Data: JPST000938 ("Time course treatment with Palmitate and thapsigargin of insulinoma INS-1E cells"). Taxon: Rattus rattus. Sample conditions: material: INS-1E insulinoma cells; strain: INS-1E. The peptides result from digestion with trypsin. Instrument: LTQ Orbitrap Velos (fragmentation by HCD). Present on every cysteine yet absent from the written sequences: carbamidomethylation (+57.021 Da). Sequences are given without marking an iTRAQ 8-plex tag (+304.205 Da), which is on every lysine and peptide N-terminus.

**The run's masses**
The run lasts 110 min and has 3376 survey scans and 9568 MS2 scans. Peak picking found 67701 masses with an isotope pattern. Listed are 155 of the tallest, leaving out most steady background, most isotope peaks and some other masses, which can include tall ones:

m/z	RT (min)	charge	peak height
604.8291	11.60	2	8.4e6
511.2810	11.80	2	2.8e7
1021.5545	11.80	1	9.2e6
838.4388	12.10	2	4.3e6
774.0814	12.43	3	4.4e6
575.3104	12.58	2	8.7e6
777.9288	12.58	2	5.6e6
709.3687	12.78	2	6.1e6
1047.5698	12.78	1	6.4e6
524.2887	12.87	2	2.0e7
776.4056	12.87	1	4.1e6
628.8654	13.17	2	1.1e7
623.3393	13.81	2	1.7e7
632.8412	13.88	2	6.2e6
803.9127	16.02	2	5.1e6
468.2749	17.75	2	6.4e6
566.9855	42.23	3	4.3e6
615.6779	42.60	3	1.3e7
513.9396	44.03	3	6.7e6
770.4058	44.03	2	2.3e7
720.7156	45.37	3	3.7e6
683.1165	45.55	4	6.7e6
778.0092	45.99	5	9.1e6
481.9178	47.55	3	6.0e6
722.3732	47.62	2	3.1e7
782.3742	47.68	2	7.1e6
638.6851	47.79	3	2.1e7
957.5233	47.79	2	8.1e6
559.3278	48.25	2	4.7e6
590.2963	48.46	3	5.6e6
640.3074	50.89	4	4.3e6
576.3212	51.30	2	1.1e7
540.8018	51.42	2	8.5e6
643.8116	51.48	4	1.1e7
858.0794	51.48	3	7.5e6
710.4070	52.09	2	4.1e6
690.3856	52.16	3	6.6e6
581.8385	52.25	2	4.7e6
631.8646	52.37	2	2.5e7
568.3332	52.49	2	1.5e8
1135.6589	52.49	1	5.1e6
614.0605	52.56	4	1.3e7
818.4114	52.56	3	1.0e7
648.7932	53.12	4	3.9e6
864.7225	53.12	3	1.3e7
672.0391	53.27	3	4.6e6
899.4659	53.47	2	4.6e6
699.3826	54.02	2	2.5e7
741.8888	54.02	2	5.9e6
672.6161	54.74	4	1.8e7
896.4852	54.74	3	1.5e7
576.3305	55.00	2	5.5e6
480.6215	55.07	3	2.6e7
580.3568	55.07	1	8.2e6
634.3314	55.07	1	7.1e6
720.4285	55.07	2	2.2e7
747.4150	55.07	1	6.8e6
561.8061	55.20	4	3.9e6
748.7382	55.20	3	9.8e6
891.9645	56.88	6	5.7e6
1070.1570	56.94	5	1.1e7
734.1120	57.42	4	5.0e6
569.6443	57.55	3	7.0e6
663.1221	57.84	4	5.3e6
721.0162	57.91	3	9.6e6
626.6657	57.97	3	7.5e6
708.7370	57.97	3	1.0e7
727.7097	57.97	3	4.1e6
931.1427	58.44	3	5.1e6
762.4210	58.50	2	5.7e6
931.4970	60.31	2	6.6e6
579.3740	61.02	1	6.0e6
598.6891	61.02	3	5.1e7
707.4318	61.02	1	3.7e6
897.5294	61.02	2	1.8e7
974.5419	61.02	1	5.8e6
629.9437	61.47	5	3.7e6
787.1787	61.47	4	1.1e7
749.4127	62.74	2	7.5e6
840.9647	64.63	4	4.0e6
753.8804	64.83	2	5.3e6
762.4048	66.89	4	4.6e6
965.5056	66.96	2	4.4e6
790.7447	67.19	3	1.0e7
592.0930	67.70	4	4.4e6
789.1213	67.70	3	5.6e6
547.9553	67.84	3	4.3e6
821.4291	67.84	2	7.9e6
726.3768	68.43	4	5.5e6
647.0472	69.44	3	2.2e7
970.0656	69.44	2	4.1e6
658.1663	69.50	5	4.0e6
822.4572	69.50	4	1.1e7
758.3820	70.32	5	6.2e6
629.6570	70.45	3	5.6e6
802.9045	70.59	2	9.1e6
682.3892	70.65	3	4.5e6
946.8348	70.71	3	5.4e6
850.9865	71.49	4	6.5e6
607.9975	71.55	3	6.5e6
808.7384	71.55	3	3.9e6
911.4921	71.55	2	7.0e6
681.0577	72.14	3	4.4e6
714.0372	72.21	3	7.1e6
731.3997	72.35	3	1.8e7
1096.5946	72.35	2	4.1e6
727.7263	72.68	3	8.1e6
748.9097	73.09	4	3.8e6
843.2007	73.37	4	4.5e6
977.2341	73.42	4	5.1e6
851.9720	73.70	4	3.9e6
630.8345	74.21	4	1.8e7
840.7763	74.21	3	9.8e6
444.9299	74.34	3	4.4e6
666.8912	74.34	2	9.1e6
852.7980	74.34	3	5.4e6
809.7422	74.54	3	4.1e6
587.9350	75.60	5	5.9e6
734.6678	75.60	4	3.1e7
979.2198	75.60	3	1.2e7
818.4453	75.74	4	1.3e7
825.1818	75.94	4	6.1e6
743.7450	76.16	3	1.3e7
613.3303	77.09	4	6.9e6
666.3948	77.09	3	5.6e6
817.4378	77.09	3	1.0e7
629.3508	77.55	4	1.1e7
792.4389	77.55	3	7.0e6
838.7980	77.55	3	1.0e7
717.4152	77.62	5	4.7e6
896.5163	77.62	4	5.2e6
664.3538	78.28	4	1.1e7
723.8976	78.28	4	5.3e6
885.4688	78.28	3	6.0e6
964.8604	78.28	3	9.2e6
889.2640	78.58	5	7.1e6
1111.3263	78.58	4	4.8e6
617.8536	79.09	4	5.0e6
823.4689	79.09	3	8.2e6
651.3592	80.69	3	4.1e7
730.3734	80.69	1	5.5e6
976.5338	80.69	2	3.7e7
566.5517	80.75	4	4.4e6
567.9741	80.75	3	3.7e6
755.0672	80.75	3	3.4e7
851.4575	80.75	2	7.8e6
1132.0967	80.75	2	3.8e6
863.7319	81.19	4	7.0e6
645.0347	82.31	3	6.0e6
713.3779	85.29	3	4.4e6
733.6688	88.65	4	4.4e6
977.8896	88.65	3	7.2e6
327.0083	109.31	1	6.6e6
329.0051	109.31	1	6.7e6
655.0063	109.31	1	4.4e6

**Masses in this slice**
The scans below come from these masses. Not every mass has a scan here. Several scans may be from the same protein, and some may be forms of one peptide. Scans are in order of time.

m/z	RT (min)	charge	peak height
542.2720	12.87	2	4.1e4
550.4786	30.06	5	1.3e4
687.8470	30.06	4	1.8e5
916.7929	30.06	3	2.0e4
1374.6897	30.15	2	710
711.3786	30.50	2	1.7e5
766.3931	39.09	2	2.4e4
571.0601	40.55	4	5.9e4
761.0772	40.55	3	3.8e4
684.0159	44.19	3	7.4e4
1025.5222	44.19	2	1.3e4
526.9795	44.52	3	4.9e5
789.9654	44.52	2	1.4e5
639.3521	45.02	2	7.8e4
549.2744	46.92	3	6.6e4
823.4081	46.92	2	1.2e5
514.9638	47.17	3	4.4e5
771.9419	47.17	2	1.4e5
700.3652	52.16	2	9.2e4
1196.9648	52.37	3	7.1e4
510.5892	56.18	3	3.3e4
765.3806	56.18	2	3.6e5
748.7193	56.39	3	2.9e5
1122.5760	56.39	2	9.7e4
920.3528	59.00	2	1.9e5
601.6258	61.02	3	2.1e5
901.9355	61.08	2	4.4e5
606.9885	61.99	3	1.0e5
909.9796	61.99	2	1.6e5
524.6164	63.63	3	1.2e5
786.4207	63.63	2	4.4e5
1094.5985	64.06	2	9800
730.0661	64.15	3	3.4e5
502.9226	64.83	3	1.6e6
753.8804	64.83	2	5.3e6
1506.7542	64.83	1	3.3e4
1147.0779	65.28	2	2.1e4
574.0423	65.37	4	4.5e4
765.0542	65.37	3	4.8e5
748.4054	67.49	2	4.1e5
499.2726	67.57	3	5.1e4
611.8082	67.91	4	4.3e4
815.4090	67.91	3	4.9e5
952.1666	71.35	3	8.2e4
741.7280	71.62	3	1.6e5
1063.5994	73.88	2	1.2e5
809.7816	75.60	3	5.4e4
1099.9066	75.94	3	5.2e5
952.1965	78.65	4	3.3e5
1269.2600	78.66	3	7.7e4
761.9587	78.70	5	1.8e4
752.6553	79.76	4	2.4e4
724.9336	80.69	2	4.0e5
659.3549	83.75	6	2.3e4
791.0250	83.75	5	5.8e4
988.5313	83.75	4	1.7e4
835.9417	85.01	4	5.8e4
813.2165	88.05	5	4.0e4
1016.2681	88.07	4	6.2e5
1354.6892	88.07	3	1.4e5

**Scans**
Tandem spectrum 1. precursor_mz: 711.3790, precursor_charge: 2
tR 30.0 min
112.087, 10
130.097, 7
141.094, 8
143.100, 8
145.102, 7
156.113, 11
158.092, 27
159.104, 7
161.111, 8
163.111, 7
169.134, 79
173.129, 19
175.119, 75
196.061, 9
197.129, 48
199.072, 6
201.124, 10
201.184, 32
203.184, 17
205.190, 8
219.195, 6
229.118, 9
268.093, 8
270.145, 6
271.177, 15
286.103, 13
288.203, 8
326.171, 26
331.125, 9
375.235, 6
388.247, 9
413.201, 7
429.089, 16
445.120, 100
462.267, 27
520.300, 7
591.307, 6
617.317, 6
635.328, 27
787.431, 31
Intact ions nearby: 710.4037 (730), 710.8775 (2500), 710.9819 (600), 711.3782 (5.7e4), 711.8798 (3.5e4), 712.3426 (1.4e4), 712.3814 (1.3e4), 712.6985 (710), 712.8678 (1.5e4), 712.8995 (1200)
Interpretation: TNDPVESSLR (confidence 99%)
Ion assignments: 175.119 = y1, 288.203 = y2, 375.235 = y3, 462.267 = y4, 591.307 = y5, 787.431 = y7, 520.300 = b2, 635.328 = b3, 158.092 = y1-NH3, 271.177 = y2-NH3, 617.317 = b3-H2O, 326.171 = internal-PVE, 413.201 = internal-PVES, 112.087 = imm(R-NH3)

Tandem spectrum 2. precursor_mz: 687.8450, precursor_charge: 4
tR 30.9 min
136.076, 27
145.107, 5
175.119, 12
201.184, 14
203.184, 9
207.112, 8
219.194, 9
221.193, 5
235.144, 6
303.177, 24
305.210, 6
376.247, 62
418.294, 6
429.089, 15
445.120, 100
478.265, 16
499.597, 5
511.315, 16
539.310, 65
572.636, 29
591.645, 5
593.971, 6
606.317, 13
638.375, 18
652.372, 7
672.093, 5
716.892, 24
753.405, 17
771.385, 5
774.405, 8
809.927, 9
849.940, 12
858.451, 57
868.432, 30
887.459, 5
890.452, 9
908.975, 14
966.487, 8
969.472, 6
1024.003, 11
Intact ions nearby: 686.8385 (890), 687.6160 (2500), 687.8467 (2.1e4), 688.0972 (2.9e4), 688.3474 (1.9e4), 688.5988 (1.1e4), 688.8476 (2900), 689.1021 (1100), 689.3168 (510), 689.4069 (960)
Interpretation: AYVDDTPADEM(+15.99)KAEREQR (confidence 90%)
Ion assignments: 175.119 = y1, 303.177 = y2, 499.597 = y9^3, 890.452 = y12^2, 593.971 = y12^3, 376.247 = b1, 539.310 = b2, 638.375 = b3, 753.405 = b4, 868.432 = b5, 969.472 = b6, 771.385 = y6-NH3, 858.451 = y12-CH4SO^2, 511.315 = a2, 136.076 = imm(Y), 305.210 = cleaved tag

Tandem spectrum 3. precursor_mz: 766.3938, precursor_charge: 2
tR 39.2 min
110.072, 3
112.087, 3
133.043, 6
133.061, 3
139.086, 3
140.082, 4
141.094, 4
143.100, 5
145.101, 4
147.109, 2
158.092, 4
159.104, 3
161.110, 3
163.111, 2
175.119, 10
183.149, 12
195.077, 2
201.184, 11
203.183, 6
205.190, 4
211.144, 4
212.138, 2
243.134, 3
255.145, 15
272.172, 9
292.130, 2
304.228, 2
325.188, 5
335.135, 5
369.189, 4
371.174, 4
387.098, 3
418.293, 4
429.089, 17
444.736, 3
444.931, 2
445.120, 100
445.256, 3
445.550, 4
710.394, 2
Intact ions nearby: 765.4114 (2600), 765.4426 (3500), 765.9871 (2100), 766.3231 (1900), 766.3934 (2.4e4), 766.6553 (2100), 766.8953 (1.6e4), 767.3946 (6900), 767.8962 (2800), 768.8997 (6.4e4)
Interpretation: IEDCPINNPR (confidence 90%)
Ion assignments: 175.119 = y1, 272.172 = y2, 710.394 = y6, 418.293 = b1, 158.092 = y1-NH3, 255.145 = y2-NH3, 369.189 = y3-NH3, 112.087 = imm(R-NH3), 133.043 = imm(C(cam))

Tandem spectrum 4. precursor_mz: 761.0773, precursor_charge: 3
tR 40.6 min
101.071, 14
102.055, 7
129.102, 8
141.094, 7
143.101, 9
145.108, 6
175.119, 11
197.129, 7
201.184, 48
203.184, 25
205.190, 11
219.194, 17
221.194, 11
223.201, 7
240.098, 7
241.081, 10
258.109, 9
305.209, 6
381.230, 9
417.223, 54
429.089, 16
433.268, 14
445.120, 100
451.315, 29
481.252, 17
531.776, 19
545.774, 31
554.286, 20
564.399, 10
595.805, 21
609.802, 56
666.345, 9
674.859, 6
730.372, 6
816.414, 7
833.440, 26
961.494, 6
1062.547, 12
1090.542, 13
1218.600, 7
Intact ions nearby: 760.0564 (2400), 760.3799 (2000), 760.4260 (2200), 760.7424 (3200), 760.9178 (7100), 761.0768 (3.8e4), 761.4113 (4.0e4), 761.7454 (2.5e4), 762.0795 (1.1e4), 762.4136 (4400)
Interpretation: QREDQEQLQEEIK (confidence 99%)
Ion assignments: 451.315 = y1, 564.399 = y2, 433.268 = b1, 833.440 = b4, 417.223 = b4^2, 961.494 = b5, 481.252 = b5^2, 1090.542 = b6, 545.774 = b6^2, 1218.600 = b7, 609.802 = b7^2, 666.345 = b8^2, 730.372 = b9^2, 816.414 = b4-NH3, 1062.547 = a6, 240.098 = internal-QE-H2O, 258.109 = internal-QE, 101.071 = imm(Q), 102.055 = imm(E), 305.209 = cleaved tag

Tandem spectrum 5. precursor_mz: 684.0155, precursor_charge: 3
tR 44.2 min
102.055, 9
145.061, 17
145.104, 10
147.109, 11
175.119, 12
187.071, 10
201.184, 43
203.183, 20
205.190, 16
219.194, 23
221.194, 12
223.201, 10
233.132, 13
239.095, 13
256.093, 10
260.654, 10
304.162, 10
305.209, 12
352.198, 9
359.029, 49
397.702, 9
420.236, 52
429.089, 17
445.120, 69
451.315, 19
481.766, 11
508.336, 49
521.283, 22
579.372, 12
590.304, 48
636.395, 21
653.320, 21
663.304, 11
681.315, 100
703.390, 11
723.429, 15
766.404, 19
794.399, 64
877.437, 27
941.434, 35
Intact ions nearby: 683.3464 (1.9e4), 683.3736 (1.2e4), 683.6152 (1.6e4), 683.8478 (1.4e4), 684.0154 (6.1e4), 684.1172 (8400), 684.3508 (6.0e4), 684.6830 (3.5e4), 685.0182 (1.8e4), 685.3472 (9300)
Interpretation: DTCIM(+15.99)ISGESGAGK (confidence 99%)
Ion assignments: 451.315 = y1, 508.336 = y2, 579.372 = y3, 636.395 = y4, 723.429 = y5, 420.236 = b1, 521.283 = b2, 681.315 = b3, 794.399 = b4, 941.434 = b5, 663.304 = b3-H2O, 877.437 = b5-CH4SO, 653.320 = a3, 766.404 = a4, 145.061 = internal-SG, 187.071 = internal-GE, 102.055 = imm(E), 305.209 = cleaved tag

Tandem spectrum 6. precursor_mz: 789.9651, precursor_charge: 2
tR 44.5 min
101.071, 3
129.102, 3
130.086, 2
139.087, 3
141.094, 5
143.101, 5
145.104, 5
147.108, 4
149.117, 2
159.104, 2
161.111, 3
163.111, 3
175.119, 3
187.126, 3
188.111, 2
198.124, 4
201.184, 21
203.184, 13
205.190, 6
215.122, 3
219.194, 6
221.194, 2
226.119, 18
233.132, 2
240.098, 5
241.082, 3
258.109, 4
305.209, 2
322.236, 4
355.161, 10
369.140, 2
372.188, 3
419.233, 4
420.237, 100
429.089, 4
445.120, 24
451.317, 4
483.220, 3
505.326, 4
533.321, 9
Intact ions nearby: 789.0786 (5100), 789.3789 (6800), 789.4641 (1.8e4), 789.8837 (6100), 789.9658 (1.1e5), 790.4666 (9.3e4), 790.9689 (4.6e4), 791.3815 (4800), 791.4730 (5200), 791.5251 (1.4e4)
Interpretation: DIPQEQLK (confidence 90%)
Ion assignments: 451.317 = y1, 420.237 = b1, 533.321 = b2, 505.326 = a2, 355.161 = internal-PQE, 483.220 = internal-PQEQ, 101.071 = imm(Q), 305.209 = cleaved tag

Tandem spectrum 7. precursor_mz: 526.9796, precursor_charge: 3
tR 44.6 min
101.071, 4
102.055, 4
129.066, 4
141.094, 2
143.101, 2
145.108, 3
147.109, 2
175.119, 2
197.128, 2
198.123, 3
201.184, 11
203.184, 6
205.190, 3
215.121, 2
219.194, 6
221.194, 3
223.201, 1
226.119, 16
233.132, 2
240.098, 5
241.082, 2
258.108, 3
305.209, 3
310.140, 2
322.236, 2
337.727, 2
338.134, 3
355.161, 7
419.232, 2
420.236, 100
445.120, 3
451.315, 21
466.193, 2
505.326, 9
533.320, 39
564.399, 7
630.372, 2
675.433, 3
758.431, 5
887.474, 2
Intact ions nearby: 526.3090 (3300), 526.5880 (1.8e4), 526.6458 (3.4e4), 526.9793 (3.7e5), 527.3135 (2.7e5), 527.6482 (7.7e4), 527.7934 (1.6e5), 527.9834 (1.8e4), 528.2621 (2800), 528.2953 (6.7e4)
Same neutral mass as scan 6, at another charge and at about the same time. The peaks in common include scan 6's b1, b2 and y1.
Interpretation: DIPQEQLK (confidence 99%)
Ion assignments: 451.315 = y1, 564.399 = y2, 420.236 = b1, 533.320 = b2, 630.372 = b3, 758.431 = b4, 887.474 = b5, 675.433 = y3-NH3, 505.326 = a2, 198.123 = internal-PQ-CO, 226.119 = internal-PQ, 240.098 = internal-QE-H2O, 258.108 = internal-QE, 355.161 = internal-PQE, 101.071 = imm(Q), 102.055 = imm(E), 305.209 = cleaved tag

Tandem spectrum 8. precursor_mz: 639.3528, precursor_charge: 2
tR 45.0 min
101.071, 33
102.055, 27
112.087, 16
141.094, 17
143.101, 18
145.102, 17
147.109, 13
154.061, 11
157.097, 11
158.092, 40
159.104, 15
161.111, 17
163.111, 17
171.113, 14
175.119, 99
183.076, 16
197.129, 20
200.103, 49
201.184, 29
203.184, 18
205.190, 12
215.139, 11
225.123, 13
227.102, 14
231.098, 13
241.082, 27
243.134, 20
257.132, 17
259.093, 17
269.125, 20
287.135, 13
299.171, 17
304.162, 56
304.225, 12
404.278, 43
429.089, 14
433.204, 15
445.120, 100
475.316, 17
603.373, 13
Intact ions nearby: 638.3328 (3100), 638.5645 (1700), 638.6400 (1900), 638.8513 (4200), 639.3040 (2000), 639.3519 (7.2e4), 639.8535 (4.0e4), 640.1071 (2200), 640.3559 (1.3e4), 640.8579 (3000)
Interpretation: VAQLEEER (confidence 99%)
Ion assignments: 175.119 = y1, 304.162 = y2, 433.204 = y3, 404.278 = b1, 475.316 = b2, 603.373 = b3, 158.092 = y1-NH3, 287.135 = y2-NH3, 101.071 = imm(Q), 102.055 = imm(E), 112.087 = imm(R-NH3)

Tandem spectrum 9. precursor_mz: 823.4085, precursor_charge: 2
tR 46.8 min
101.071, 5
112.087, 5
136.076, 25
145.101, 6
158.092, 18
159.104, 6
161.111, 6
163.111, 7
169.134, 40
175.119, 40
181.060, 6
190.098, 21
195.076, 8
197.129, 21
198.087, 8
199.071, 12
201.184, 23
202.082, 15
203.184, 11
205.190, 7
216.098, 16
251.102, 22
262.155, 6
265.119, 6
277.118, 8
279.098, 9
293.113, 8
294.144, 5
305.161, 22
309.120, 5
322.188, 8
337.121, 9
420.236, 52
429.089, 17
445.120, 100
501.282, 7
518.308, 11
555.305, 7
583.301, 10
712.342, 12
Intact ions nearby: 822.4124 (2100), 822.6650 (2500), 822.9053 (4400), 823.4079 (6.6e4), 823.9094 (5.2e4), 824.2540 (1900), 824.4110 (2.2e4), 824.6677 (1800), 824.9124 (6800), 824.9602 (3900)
Interpretation: DYESQSNPVFR (confidence 99%)
Ion assignments: 175.119 = y1, 322.188 = y2, 518.308 = y4, 420.236 = b1, 583.301 = b2, 712.342 = b3, 158.092 = y1-NH3, 305.161 = y2-NH3, 501.282 = y4-NH3, 555.305 = a2, 101.071 = imm(Q), 112.087 = imm(R-NH3), 136.076 = imm(Y)

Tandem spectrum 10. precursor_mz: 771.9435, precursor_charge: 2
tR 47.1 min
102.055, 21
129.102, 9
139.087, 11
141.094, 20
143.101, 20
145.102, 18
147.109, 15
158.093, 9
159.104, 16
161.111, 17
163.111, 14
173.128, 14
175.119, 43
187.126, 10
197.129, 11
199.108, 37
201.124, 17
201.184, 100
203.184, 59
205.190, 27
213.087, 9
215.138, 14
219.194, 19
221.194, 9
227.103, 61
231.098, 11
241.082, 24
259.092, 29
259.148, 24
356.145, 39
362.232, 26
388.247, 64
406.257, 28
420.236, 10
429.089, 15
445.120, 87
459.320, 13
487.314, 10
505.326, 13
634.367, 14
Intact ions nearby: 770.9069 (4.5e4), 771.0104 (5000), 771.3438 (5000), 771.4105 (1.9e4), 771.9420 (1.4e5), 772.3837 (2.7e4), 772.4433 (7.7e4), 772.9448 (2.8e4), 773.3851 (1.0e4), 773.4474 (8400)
Interpretation: TVEEELSK (confidence 90%)
Ion assignments: 406.257 = b1, 505.326 = b2, 634.367 = b3, 487.314 = b2-H2O, 102.055 = imm(E)

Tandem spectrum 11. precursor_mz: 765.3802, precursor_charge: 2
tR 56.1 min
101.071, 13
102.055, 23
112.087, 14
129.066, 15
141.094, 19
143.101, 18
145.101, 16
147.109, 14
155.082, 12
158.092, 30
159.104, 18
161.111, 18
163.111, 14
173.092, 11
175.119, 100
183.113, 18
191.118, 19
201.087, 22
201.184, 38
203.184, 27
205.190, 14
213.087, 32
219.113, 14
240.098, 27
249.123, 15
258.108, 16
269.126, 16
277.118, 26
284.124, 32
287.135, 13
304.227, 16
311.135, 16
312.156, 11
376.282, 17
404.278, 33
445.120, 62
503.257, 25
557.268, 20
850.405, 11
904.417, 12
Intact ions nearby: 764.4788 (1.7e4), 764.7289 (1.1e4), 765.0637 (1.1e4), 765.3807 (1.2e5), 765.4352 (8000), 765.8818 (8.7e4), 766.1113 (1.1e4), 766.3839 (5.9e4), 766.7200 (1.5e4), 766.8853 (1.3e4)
Interpretation: VM(+15.99)EAFEQAER (confidence 90%)
Ion assignments: 175.119 = y1, 503.257 = y4, 850.405 = y7, 404.278 = b1, 158.092 = y1-NH3, 287.135 = y2-NH3, 376.282 = a1, 101.071 = imm(Q), 102.055 = imm(E), 112.087 = imm(R-NH3)

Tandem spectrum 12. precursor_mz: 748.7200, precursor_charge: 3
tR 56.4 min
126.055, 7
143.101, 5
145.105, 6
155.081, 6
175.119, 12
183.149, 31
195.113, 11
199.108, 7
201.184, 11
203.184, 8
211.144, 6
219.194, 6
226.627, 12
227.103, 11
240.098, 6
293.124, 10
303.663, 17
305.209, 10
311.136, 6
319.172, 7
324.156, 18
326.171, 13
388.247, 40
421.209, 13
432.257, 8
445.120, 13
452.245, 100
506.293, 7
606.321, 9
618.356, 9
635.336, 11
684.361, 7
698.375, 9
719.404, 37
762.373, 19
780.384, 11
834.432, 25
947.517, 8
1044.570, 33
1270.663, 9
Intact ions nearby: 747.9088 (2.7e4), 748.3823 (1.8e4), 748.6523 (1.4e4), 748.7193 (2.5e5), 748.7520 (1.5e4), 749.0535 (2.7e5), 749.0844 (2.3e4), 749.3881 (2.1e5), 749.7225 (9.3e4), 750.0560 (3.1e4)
Interpretation: M(+15.99)PGSSPPPEPIDTSVISGR (confidence 99%)
Ion assignments: 175.119 = y1, 319.172 = y3, 432.257 = y4, 618.356 = y6, 719.404 = y7, 834.432 = y8, 947.517 = y9, 1044.570 = y10, 1270.663 = y12, 684.361 = y13^2, 452.245 = b1, 606.321 = b3, 780.384 = b5, 762.373 = b5-H2O, 155.081 = internal-PG, 183.149 = internal-PI-CO, 195.113 = internal-PP, 199.108 = internal-PE-CO, 211.144 = internal-PI, 227.103 = internal-PE, 324.156 = internal-PPE, 326.171 = internal-PID, 421.209 = internal-PPPE, 305.209 = cleaved tag

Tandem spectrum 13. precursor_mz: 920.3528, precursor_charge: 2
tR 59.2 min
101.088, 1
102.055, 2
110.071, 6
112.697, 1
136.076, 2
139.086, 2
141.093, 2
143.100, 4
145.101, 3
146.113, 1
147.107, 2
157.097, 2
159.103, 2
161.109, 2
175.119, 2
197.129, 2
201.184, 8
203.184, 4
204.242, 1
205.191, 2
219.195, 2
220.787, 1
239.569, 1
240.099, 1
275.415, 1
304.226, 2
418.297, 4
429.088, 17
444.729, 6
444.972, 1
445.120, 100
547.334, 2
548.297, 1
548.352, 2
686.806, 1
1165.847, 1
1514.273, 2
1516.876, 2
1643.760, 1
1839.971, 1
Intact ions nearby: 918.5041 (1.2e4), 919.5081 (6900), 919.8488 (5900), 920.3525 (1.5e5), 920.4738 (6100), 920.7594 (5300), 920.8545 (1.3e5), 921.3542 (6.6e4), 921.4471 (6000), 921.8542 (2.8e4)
Interpretation: no confident match

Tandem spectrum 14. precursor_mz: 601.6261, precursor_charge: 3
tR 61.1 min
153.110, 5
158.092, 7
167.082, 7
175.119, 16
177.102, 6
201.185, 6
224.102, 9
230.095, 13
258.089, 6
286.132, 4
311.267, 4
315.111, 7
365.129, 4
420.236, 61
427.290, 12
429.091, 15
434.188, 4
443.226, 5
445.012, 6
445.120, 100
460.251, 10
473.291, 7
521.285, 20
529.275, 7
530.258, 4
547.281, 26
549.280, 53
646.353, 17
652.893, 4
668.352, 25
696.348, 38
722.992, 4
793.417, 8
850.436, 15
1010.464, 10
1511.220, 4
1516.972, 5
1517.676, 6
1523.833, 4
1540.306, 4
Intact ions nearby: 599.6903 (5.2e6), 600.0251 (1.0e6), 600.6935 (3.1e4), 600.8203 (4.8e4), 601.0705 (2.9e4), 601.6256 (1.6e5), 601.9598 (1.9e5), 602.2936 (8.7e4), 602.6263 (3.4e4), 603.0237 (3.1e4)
Interpretation: DEFPCGFVSPTSR (confidence 99%)
Ion assignments: 175.119 = y1, 460.251 = y4, 547.281 = y5, 646.353 = y6, 850.436 = y8, 420.236 = b1, 549.280 = b2, 696.348 = b3, 793.417 = b4, 1010.464 = b6, 158.092 = y1-NH3, 443.226 = y4-NH3, 529.275 = y5-H2O, 530.258 = y5-NH3, 521.285 = a2, 668.352 = a3, 230.095 = internal-PC-CO, 258.089 = internal-PC, 315.111 = internal-PCG, 365.129 = internal-CGF

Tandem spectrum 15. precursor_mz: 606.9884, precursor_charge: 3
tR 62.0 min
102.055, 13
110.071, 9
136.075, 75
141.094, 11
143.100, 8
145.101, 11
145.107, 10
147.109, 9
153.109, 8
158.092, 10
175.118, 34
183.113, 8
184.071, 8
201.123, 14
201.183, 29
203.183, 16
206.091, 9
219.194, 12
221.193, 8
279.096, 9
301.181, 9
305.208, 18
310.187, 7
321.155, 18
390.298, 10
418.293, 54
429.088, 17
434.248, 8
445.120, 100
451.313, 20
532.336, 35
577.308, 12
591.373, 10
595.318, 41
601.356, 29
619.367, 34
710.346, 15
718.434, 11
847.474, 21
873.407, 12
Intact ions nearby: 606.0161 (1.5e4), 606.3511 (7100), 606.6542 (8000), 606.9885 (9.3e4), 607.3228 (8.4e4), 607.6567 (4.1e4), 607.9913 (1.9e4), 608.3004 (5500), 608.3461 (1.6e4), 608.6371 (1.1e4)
Interpretation: INSVEVYDGTVYR (confidence 99%)
Ion assignments: 175.118 = y1, 595.318 = y5, 710.346 = y6, 873.407 = y7, 418.293 = b1, 532.336 = b2, 619.367 = b3, 718.434 = b4, 847.474 = b5, 158.092 = y1-NH3, 321.155 = y2-NH3, 577.308 = y5-H2O, 601.356 = b3-H2O, 390.298 = a1, 591.373 = a3, 183.113 = internal-TV-H2O, 201.123 = internal-TV, 279.096 = internal-YD, 102.055 = imm(E), 136.075 = imm(Y), 305.208 = cleaved tag

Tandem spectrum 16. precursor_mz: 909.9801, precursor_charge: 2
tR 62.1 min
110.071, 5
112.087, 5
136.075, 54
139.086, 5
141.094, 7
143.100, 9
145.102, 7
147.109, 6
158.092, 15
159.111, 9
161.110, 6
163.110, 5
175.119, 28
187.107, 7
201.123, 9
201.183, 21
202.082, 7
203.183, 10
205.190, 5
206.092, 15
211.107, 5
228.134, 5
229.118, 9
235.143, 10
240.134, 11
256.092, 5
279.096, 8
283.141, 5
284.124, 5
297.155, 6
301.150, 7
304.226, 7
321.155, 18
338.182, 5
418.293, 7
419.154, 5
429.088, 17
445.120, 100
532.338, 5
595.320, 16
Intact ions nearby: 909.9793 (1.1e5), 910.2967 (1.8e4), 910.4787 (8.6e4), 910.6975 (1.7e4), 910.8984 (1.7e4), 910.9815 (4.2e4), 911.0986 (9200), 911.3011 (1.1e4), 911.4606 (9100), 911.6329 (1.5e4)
Same neutral mass as scan 15, in a different charge state and at about the same time. Recurring here: that scan's b1, b2, y1 and y5.
Interpretation: INSVEVYDGTVYR (confidence 90%)
Ion assignments: 175.119 = y1, 338.182 = y2, 595.320 = y5, 418.293 = b1, 532.338 = b2, 158.092 = y1-NH3, 321.155 = y2-NH3, 283.141 = internal-NSV-H2O, 301.150 = internal-NSV, 112.087 = imm(R-NH3), 136.075 = imm(Y)

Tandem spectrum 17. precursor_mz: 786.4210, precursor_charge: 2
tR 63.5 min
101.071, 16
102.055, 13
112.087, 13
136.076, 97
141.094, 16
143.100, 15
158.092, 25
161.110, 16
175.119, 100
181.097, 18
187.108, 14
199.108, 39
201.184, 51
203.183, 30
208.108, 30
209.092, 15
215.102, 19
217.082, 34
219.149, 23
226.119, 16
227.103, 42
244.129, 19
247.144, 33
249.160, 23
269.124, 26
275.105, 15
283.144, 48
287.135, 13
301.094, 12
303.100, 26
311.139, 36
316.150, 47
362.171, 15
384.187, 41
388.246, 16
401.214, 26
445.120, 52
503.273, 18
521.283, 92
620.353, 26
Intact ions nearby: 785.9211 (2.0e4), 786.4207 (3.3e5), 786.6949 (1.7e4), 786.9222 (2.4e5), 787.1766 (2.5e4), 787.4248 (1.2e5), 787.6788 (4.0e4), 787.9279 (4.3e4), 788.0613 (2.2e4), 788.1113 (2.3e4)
Interpretation: TDVFYLQPER (confidence 90%)
Ion assignments: 175.119 = y1, 401.214 = y3, 521.283 = b2, 620.353 = b3, 158.092 = y1-NH3, 287.135 = y2-NH3, 384.187 = y3-NH3, 503.273 = b2-H2O, 362.171 = internal-DVF, 101.071 = imm(Q), 102.055 = imm(E), 112.087 = imm(R-NH3), 136.076 = imm(Y)

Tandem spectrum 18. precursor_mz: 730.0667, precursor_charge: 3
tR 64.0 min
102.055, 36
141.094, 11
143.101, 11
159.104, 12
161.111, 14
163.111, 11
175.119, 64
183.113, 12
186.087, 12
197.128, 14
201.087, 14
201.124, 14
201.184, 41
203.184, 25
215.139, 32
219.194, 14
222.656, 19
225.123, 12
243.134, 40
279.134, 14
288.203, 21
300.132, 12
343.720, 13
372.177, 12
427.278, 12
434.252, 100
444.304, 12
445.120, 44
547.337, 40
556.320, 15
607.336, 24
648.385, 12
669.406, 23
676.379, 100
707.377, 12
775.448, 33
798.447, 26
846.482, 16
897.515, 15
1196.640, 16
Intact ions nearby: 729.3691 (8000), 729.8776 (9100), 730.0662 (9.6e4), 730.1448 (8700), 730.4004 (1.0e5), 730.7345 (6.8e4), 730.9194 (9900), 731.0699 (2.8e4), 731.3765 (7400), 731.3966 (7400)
Interpretation: ELEVAEGGGQVELERLR (confidence 99%)
Ion assignments: 175.119 = y1, 288.203 = y2, 444.304 = y3, 222.656 = y3^2, 343.720 = y5^2, 607.336 = y11^2, 707.377 = y13^2, 434.252 = b1, 547.337 = b2, 676.379 = b3, 775.448 = b4, 846.482 = b5, 427.278 = y3-NH3, 556.320 = y4-NH3, 669.406 = y5-NH3, 798.447 = y6-NH3, 897.515 = y7-NH3, 1196.640 = y11-NH3, 648.385 = a3, 186.087 = internal-GQ, 201.087 = internal-AE, 215.139 = internal-LE-CO, 225.123 = internal-LE-H2O, 243.134 = internal-LE, 300.132 = internal-GGGQ, 372.177 = internal-ELE, 102.055 = imm(E)

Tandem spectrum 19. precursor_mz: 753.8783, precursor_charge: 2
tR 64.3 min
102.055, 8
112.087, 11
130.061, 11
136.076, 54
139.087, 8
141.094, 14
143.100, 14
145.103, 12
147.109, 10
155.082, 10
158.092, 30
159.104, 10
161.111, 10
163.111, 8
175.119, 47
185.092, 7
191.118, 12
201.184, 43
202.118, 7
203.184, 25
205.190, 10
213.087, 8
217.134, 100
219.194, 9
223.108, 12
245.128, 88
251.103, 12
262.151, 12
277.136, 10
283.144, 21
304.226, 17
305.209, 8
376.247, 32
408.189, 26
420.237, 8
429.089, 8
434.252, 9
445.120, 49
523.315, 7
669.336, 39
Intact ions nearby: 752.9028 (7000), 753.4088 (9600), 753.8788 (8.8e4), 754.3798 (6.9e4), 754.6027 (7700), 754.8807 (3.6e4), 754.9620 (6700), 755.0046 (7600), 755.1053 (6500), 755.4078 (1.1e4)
Interpretation: AFEADPFYSR (confidence 99%)
Ion assignments: 175.119 = y1, 262.151 = y2, 669.336 = y5, 376.247 = b1, 523.315 = b2, 158.092 = y1-NH3, 245.128 = y2-NH3, 408.189 = y3-NH3, 185.092 = internal-DP-CO, 213.087 = internal-DP, 223.108 = internal-YS-CO, 251.103 = internal-YS, 102.055 = imm(E), 112.087 = imm(R-NH3), 136.076 = imm(Y), 305.209 = cleaved tag

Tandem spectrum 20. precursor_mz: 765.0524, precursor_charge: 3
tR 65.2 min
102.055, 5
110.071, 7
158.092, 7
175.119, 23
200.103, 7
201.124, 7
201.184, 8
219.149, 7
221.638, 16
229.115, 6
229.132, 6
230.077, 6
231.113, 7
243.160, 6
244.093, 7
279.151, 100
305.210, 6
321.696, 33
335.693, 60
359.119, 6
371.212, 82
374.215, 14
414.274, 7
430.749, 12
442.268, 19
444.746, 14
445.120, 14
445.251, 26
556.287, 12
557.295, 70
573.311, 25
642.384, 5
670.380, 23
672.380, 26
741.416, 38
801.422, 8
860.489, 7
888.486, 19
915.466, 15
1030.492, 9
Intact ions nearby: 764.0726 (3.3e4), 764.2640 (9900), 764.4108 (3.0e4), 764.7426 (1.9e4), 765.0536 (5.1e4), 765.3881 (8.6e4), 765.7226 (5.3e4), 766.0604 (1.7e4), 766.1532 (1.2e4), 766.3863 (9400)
Interpretation: HDIAFVEFDNEVQAGAAR (confidence 99%)
Ion assignments: 175.119 = y1, 374.215 = y4, 445.251 = y5, 573.311 = y6, 672.380 = y7, 801.422 = y8, 915.466 = y9, 1030.492 = y10, 442.268 = b1, 221.638 = b1^2, 557.295 = b2, 279.151 = b2^2, 670.380 = b3, 335.693 = b3^2, 741.416 = b4, 371.212 = b4^2, 888.486 = b5, 444.746 = b5^2, 158.092 = y1-NH3, 229.132 = y2-NH3, 556.287 = y6-NH3, 414.274 = a1, 642.384 = a3, 860.489 = a5, 200.103 = internal-QA, 201.124 = internal-DI-CO, 229.115 = internal-DI, 230.077 = internal-DN, 244.093 = internal-NE, 359.119 = internal-DNE, 102.055 = imm(E), 110.071 = imm(H), 305.210 = cleaved tag

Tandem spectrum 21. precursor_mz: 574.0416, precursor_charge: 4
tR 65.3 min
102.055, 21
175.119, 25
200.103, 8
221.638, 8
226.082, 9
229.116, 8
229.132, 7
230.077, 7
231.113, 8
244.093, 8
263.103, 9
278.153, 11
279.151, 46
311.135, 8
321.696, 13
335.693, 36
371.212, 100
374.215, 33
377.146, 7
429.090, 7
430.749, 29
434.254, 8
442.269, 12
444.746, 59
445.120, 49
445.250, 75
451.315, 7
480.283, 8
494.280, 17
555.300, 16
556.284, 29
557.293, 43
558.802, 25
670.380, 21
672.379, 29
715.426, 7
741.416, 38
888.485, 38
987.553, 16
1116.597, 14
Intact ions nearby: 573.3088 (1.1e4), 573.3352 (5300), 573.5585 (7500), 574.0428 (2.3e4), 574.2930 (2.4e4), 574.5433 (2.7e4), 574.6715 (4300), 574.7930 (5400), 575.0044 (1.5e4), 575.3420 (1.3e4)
Same neutral mass as scan 20, at another charge and at about the same time. The peaks in common include scan 20's b4, b4^2, b5, b5^2, y1, y4, y5 and y7.
Interpretation: HDIAFVEFDNEVQAGAAR (confidence 99%)
Ion assignments: 175.119 = y1, 374.215 = y4, 445.250 = y5, 672.379 = y7, 442.269 = b1, 221.638 = b1^2, 557.293 = b2, 279.151 = b2^2, 670.380 = b3, 335.693 = b3^2, 741.416 = b4, 371.212 = b4^2, 888.485 = b5, 444.746 = b5^2, 987.553 = b6, 494.280 = b6^2, 1116.597 = b7, 558.802 = b7^2, 556.284 = y6-NH3, 200.103 = internal-QA, 226.082 = internal-NE-H2O, 229.116 = internal-DI, 230.077 = internal-DN, 244.093 = internal-NE, 263.103 = internal-FD, 377.146 = internal-FDN, 102.055 = imm(E)

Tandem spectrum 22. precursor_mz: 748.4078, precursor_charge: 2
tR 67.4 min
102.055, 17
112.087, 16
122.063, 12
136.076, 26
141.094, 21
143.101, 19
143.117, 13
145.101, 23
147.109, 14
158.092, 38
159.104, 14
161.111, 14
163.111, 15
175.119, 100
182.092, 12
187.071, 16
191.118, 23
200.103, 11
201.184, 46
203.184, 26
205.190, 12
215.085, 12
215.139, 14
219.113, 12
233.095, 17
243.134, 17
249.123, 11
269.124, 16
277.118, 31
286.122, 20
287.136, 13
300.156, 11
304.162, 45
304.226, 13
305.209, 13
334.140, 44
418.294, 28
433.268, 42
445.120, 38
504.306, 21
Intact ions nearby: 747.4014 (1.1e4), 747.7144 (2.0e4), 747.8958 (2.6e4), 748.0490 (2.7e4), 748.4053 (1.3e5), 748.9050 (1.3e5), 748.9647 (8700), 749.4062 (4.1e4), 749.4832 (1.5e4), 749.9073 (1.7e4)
Interpretation: QAFEGLLEER (confidence 90%)
Ion assignments: 175.119 = y1, 304.162 = y2, 433.268 = b1, 504.306 = b2, 158.092 = y1-NH3, 287.136 = y2-NH3, 300.156 = internal-EGL, 334.140 = internal-FEG, 102.055 = imm(E), 112.087 = imm(R-NH3), 305.209 = cleaved tag

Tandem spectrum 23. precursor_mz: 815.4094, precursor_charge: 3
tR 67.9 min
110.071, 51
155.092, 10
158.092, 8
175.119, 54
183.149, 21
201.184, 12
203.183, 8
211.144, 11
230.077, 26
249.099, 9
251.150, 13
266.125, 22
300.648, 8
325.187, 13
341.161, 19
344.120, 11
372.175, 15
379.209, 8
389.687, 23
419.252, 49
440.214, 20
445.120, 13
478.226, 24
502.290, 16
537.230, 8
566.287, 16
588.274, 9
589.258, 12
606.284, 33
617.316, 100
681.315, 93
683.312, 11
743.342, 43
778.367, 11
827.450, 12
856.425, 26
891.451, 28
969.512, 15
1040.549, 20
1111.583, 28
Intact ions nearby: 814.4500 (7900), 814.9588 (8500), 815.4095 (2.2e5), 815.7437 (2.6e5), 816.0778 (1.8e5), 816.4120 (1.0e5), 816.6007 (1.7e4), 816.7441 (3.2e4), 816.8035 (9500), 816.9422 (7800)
Interpretation: NM(+15.99)DPLNDNVAALLHQSTDR (confidence 99%)
Ion assignments: 175.119 = y1, 478.226 = y4, 606.284 = y5, 743.342 = y6, 372.175 = y6^2, 856.425 = y7, 969.512 = y8, 1040.549 = y9, 1111.583 = y10, 419.252 = b1, 566.287 = b2, 681.315 = b3, 778.367 = b4, 891.451 = b5, 158.092 = y1-NH3, 588.274 = y5-H2O, 589.258 = y5-NH3, 502.290 = b2-CH4SO, 617.316 = b3-CH4SO, 827.450 = b5-CH4SO, 183.149 = internal-PL-CO, 211.144 = internal-PL, 230.077 = internal-ND, 251.150 = internal-LH, 266.125 = internal-HQ, 325.187 = internal-PLN, 344.120 = internal-NDN, 379.209 = internal-LHQ, 440.214 = internal-DPLN, 110.071 = imm(H)

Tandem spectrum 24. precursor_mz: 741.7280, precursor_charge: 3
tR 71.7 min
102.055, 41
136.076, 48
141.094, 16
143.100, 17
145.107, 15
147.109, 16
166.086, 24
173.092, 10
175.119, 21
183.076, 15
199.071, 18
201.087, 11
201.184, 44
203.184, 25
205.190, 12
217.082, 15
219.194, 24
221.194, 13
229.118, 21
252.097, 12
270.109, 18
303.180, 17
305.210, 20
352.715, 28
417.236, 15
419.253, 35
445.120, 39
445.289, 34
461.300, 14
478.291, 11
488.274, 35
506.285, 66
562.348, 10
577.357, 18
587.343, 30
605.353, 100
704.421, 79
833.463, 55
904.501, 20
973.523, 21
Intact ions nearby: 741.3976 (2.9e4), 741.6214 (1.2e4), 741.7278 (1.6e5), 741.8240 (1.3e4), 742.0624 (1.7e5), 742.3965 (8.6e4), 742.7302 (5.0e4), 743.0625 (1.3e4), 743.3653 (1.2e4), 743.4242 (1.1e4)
Interpretation: NSVVEASEAAYKEAF (confidence 99%)
Ion assignments: 166.086 = y1, 419.253 = b1, 506.285 = b2, 605.353 = b3, 704.421 = b4, 833.463 = b5, 904.501 = b6, 488.274 = b2-H2O, 587.343 = b3-H2O, 973.523 = b7-H2O, 478.291 = a2, 577.357 = a3, 173.092 = internal-EA-CO, 183.076 = internal-EA-H2O, 199.071 = internal-SE-H2O, 201.087 = internal-EA, 217.082 = internal-SE, 229.118 = internal-VE, 562.348 = internal-KE, 102.055 = imm(E), 136.076 = imm(Y), 305.210 = cleaved tag

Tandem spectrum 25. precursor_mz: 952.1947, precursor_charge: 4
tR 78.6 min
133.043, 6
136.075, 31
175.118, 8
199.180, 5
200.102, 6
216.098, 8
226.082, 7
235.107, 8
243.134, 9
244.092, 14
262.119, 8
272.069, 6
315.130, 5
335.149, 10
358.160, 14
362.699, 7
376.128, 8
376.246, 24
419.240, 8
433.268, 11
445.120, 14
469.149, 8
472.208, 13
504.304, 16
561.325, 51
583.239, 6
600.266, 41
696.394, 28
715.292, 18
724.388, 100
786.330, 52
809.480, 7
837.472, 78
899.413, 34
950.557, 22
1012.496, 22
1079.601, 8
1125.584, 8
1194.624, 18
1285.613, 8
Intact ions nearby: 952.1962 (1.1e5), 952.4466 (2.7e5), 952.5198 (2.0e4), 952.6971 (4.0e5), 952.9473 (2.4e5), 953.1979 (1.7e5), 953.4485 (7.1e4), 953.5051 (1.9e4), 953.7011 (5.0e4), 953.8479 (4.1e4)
Interpretation: AGAGYILEDFNEAQCNTAYQCLLIADQHCR (confidence 99%)
Ion assignments: 175.118 = y1, 335.149 = y2, 472.208 = y3, 600.266 = y4, 715.292 = y5, 786.330 = y6, 899.413 = y7, 1012.496 = y8, 1125.584 = y9, 1285.613 = y10, 376.246 = b1, 433.268 = b2, 504.304 = b3, 561.325 = b4, 724.388 = b5, 837.472 = b6, 950.557 = b7, 1079.601 = b8, 1194.624 = b9, 583.239 = y4-NH3, 696.394 = a5, 809.480 = a6, 200.102 = internal-AQ, 216.098 = internal-NT, 226.082 = internal-NE-H2O, 235.107 = internal-AY, 243.134 = internal-LE, 244.092 = internal-NE, 262.119 = internal-FN, 315.130 = internal-NEA, 358.160 = internal-LED, 376.128 = internal-CNT, 133.043 = imm(C(cam)), 136.075 = imm(Y)

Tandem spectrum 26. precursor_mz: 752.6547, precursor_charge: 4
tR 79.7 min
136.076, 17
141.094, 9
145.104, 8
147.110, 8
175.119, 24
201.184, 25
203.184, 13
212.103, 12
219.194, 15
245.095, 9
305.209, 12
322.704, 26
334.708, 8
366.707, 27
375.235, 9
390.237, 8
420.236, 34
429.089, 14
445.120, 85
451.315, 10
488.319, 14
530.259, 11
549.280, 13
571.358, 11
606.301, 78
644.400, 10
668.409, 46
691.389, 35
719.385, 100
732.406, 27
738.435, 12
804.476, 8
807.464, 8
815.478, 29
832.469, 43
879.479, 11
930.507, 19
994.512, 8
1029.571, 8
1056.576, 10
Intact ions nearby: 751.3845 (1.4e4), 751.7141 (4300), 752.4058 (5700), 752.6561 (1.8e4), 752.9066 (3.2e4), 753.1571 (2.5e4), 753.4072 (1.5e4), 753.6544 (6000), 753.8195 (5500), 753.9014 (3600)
Interpretation: DEGLLPNKYFEVDFPM(+15.99)IVTR (confidence 99%)
Ion assignments: 175.119 = y1, 375.235 = y3, 488.319 = y4, 732.406 = y6, 366.707 = y6^2, 879.479 = y7, 994.512 = y8, 420.236 = b1, 549.280 = b2, 606.301 = b3, 719.385 = b4, 832.469 = b5, 738.435 = b8^2, 571.358 = y5-CH4SO, 668.409 = y6-CH4SO, 334.708 = y6-CH4SO^2, 815.478 = y7-CH4SO, 930.507 = y8-CH4SO, 1029.571 = y9-CH4SO, 691.389 = a4, 804.476 = a5, 212.103 = internal-PN, 245.095 = internal-PM(+15.99), 644.400 = internal-PNK, 807.464 = internal-PNKY, 136.076 = imm(Y), 305.209 = cleaved tag

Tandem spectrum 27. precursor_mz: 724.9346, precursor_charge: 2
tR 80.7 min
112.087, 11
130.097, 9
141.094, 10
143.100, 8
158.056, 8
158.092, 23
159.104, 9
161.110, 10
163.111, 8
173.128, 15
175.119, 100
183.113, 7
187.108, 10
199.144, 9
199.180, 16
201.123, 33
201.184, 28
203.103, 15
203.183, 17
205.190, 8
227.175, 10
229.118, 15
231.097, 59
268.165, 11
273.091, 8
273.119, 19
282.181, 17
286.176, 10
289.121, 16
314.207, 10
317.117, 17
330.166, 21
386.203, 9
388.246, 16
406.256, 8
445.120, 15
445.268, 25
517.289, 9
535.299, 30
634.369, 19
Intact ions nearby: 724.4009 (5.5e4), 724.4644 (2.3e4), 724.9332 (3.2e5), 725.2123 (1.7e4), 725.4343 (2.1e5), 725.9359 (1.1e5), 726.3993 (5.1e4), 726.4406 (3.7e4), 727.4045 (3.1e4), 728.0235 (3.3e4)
Interpretation: TEVVSLLLDR (confidence 90%)
Ion assignments: 175.119 = y1, 406.256 = b1, 535.299 = b2, 634.369 = b3, 158.092 = y1-NH3, 273.119 = y2-NH3, 386.203 = y3-NH3, 517.289 = b2-H2O, 268.165 = internal-VVS-H2O, 286.176 = internal-VVS, 314.207 = internal-SLL, 112.087 = imm(R-NH3)

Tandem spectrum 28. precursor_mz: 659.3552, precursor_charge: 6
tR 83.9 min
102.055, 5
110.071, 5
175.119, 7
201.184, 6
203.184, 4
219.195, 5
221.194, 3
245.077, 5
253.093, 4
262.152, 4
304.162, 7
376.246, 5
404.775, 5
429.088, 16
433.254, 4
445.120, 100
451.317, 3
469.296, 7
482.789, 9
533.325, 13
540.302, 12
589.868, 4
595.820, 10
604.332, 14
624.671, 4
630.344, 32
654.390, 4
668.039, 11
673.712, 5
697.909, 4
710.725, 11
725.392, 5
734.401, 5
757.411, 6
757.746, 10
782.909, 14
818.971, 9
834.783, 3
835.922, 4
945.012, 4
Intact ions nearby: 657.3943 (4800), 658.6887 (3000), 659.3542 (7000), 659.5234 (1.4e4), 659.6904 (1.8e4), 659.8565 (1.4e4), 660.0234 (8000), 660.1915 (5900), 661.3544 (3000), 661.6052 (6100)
Interpretation: AKEQIESLEHDLQASVDELQDVKEER (confidence 99%)
Ion assignments: 175.119 = y1, 304.162 = y2, 433.254 = y4^2, 482.789 = y5^2, 540.302 = y6^2, 604.332 = y7^2, 725.392 = y9^2, 782.909 = y10^2, 376.246 = b1, 404.775 = b2^2, 469.296 = b3^2, 533.325 = b4^2, 589.868 = b5^2, 654.390 = b6^2, 697.909 = b7^2, 818.971 = b9^2, 945.012 = b11^2, 630.344 = b11^3, 668.039 = b12^3, 710.725 = b13^3, 734.401 = b14^3, 834.783 = b17^3, 595.820 = y7-NH3^2, 245.077 = internal-DE, 253.093 = internal-HD, 102.055 = imm(E), 110.071 = imm(H)

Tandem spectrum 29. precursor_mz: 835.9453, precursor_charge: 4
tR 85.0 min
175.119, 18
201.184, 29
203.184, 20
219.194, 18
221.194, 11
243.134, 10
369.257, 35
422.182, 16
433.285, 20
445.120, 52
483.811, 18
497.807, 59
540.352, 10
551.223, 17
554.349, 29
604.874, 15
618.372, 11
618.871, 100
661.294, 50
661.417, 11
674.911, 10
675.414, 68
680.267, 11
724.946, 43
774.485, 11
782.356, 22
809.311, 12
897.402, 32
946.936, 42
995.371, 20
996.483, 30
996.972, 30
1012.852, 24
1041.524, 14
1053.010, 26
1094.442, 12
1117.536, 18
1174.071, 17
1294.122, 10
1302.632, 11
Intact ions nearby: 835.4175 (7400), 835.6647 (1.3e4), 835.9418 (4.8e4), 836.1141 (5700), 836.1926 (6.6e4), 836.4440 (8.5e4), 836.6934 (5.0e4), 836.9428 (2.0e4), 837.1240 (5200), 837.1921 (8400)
Interpretation: KQELELVVTELEARVGEEEECSR (confidence 99%)
Ion assignments: 175.119 = y1, 422.182 = y3, 551.223 = y4, 680.267 = y5, 809.311 = y6, 995.371 = y8, 1094.442 = y9, 661.294 = y11^2, 782.356 = y13^2, 897.402 = y15^2, 946.936 = y16^2, 1053.010 = y18^2, 1117.536 = y19^2, 1174.071 = y20^2, 1302.632 = y22^2, 369.257 = b1^2, 433.285 = b2^2, 497.807 = b3^2, 554.349 = b4^2, 618.871 = b5^2, 675.414 = b6^2, 724.946 = b7^2, 774.485 = b8^2, 1294.122 = y22-NH3^2, 243.134 = internal-EL

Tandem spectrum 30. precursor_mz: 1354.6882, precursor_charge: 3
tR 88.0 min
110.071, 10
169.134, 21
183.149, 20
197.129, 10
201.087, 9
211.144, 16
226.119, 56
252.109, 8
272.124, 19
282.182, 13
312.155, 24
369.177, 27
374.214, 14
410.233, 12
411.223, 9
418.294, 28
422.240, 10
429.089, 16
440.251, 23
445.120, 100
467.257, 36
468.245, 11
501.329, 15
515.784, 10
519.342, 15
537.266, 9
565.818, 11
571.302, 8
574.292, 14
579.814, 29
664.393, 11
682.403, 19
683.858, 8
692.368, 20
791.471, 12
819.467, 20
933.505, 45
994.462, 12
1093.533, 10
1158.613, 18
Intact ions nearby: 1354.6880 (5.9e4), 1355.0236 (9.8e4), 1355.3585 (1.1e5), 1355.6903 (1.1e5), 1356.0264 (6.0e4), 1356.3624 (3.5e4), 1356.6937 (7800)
Interpretation: LTYHNPQPQPVDGVFVYPLAEAEVVSGFEAEAAGR (confidence 90%)
Ion assignments: 374.214 = y4, 574.292 = y6, 994.462 = y10, 1093.533 = y11, 418.294 = b1, 519.342 = b2, 682.403 = b3, 819.467 = b4, 410.233 = b4^2, 933.505 = b5, 467.257 = b5^2, 515.784 = b6^2, 1158.613 = b7, 579.814 = b7^2, 692.368 = b9^2, 501.329 = b2-H2O, 664.393 = b3-H2O, 571.302 = b7-NH3^2, 683.858 = b9-NH3^2, 791.471 = a4, 169.134 = internal-PV-CO, 183.149 = internal-PL-CO, 197.129 = internal-PV, 201.087 = internal-AE, 211.144 = internal-PL, 226.119 = internal-PQ, 252.109 = internal-HN, 272.124 = internal-VDG, 282.182 = internal-PLA, 312.155 = internal-PVD, 369.177 = internal-PVDG, 411.223 = internal-PLAE, 422.240 = internal-PQPV, 468.245 = internal-PVDGV, 537.266 = internal-PQPVD, 110.071 = imm(H)

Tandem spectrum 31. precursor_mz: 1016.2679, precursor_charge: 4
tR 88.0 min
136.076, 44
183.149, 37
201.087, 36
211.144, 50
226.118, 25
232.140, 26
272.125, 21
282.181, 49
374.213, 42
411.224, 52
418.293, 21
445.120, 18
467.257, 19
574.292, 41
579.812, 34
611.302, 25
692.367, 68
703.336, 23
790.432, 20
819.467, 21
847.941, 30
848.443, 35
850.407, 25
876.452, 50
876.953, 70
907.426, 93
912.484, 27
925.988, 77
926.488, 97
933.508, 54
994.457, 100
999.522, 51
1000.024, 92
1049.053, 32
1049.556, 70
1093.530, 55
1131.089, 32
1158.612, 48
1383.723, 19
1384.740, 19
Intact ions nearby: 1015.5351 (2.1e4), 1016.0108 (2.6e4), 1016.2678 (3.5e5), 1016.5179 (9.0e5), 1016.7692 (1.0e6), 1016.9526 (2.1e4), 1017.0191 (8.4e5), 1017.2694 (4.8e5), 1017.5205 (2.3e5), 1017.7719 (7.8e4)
Same neutral mass as scan 30, in a different charge state and at about the same time. Recurring here: scan 30's b5^2, b7, b7^2, b9^2, y4, y6, y10 and y11.
Interpretation: LTYHNPQPQPVDGVFVYPLAEAEVVSGFEAEAAGR (confidence 99%)
Ion assignments: 232.140 = y2, 374.213 = y4, 574.292 = y6, 703.336 = y7, 850.407 = y8, 907.426 = y9, 994.457 = y10, 1093.530 = y11, 418.293 = b1, 819.467 = b4, 933.508 = b5, 467.257 = b5^2, 1158.612 = b7, 579.812 = b7^2, 1383.723 = b9, 692.367 = b9^2, 790.432 = b11^2, 847.941 = b12^2, 876.452 = b13^2, 925.988 = b14^2, 999.522 = b15^2, 1049.053 = b16^2, 183.149 = internal-PL-CO, 201.087 = internal-AE, 211.144 = internal-PL, 226.118 = internal-PQ, 272.125 = internal-VDG, 282.181 = internal-PLA, 411.224 = internal-PLAE, 611.302 = internal-PLAEAE, 136.076 = imm(Y), 848.443 = b12^2 13C, 876.953 = b13^2 13C, 926.488 = b14^2 13C, 1000.024 = b15^2 13C, 1049.556 = b16^2 13C, 1384.740 = b9 13C

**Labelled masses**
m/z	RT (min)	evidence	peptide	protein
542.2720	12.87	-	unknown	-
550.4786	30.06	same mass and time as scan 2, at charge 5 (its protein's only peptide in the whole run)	AYVDDTPADEM(+15.99)KAEREQR	Eprs1 (rests on one peptide)
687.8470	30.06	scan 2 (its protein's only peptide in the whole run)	AYVDDTPADEM(+15.99)KAEREQR	Eprs1 (rests on one peptide)
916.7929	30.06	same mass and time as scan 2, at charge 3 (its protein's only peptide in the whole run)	AYVDDTPADEM(+15.99)KAEREQR	Eprs1 (rests on one peptide)
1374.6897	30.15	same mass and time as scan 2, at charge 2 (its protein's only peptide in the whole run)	AYVDDTPADEM(+15.99)KAEREQR	Eprs1 (rests on one peptide)
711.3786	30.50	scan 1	TNDPVESSLR	Ank3
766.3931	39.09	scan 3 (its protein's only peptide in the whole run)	IEDCPINNPR	Apc (rests on one peptide)
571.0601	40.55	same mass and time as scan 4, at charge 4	QREDQEQLQEEIK	Akap9
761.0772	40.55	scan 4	QREDQEQLQEEIK	Akap9
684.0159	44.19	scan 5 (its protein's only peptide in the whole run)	DTCIM(+15.99)ISGESGAGK	Myo1d (rests on one peptide)
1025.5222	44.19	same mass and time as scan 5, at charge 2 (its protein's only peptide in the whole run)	DTCIM(+15.99)ISGESGAGK	Myo1d (rests on one peptide)
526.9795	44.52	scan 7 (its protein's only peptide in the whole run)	DIPQEQLK	Hexd (rests on one peptide)
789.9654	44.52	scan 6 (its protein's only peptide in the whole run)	DIPQEQLK	Hexd (rests on one peptide)
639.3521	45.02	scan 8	VAQLEEER	Myh14
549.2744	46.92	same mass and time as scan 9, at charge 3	DYESQSNPVFR	Clcc1
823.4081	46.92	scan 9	DYESQSNPVFR	Clcc1
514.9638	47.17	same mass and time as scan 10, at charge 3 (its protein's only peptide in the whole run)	TVEEELSK	Ppp1r2 (rests on one peptide)
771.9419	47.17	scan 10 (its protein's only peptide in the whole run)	TVEEELSK	Ppp1r2 (rests on one peptide)
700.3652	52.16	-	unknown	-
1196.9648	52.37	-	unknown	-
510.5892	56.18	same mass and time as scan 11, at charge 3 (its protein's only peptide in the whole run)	VM(+15.99)EAFEQAER	Bckdha (rests on one peptide)
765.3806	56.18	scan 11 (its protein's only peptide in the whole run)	VM(+15.99)EAFEQAER	Bckdha (rests on one peptide)
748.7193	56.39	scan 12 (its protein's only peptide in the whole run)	M(+15.99)PGSSPPPEPIDTSVISGR	Mki67 (rests on one peptide)
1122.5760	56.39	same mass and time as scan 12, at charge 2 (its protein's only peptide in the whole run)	M(+15.99)PGSSPPPEPIDTSVISGR	Mki67 (rests on one peptide)
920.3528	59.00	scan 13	unknown	-
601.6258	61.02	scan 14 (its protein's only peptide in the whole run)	DEFPCGFVSPTSR	Dock11 (rests on one peptide)
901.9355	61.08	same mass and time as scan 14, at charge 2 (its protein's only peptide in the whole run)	DEFPCGFVSPTSR	Dock11 (rests on one peptide)
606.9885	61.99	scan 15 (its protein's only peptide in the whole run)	INSVEVYDGTVYR	Ptk7 (rests on one peptide)
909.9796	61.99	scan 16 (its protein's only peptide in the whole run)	INSVEVYDGTVYR	Ptk7 (rests on one peptide)
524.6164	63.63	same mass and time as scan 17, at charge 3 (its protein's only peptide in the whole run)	TDVFYLQPER	Zmym4 (rests on one peptide)
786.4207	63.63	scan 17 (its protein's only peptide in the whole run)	TDVFYLQPER	Zmym4 (rests on one peptide)
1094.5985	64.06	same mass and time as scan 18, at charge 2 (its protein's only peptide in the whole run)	ELEVAEGGGQVELERLR	Cdc37 (rests on one peptide)
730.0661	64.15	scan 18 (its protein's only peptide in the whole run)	ELEVAEGGGQVELERLR	Cdc37 (rests on one peptide)
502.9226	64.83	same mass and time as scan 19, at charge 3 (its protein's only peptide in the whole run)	AFEADPFYSR	Trafd1 (rests on one peptide)
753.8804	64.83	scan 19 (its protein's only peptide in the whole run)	AFEADPFYSR	Trafd1 (rests on one peptide)
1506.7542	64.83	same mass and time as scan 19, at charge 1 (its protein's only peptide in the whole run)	AFEADPFYSR	Trafd1 (rests on one peptide)
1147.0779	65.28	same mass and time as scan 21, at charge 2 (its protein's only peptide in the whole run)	HDIAFVEFDNEVQAGAAR	Snrpa (rests on one peptide)
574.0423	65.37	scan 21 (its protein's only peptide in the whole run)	HDIAFVEFDNEVQAGAAR	Snrpa (rests on one peptide)
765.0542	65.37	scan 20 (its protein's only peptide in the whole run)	HDIAFVEFDNEVQAGAAR	Snrpa (rests on one peptide)
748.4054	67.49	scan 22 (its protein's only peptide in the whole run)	QAFEGLLEER	Miga2 (rests on one peptide)
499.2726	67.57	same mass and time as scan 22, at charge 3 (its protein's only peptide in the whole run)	QAFEGLLEER	Miga2 (rests on one peptide)
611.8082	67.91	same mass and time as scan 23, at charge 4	NM(+15.99)DPLNDNVAALLHQSTDR	Myh14
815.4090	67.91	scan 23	NM(+15.99)DPLNDNVAALLHQSTDR	Myh14
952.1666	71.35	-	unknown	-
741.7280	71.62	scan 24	NSVVEASEAAYKEAF	Ywhah
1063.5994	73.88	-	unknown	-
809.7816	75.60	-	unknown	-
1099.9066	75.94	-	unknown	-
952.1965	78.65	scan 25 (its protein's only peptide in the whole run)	AGAGYILEDFNEAQCNTAYQCLLIADQHCR	Tp53bp1 (rests on one peptide)
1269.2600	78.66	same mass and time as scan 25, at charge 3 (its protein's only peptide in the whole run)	AGAGYILEDFNEAQCNTAYQCLLIADQHCR	Tp53bp1 (rests on one peptide)
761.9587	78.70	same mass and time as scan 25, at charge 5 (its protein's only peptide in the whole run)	AGAGYILEDFNEAQCNTAYQCLLIADQHCR	Tp53bp1 (rests on one peptide)
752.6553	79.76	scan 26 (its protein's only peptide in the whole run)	DEGLLPNKYFEVDFPM(+15.99)IVTR	Lcmt1 (rests on one peptide)
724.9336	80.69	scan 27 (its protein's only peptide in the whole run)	TEVVSLLLDR	Ankrd17 (rests on one peptide)
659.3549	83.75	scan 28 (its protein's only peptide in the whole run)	AKEQIESLEHDLQASVDELQDVKEER	Ccdc149 (rests on one peptide)
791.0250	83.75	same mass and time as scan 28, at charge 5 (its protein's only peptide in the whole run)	AKEQIESLEHDLQASVDELQDVKEER	Ccdc149 (rests on one peptide)
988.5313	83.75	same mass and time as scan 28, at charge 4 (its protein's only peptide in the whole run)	AKEQIESLEHDLQASVDELQDVKEER	Ccdc149 (rests on one peptide)
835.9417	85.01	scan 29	KQELELVVTELEARVGEEEECSR	Myh14
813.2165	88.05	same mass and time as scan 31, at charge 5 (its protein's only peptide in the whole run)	LTYHNPQPQPVDGVFVYPLAEAEVVSGFEAEAAGR	Vwa5b2 (rests on one peptide)
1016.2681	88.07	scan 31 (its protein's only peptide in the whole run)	LTYHNPQPQPVDGVFVYPLAEAEVVSGFEAEAAGR	Vwa5b2 (rests on one peptide)
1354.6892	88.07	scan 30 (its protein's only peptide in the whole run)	LTYHNPQPQPVDGVFVYPLAEAEVVSGFEAEAAGR	Vwa5b2 (rests on one peptide)

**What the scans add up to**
- Scans 8, 23 and 29: 3 peptides of Myosin heavy chain 14 (Myh14, A0A8I6A9A3, Rattus norvegicus). These scans cover residues 618-636, 944-951 and 979-1001 of its 2041 residues.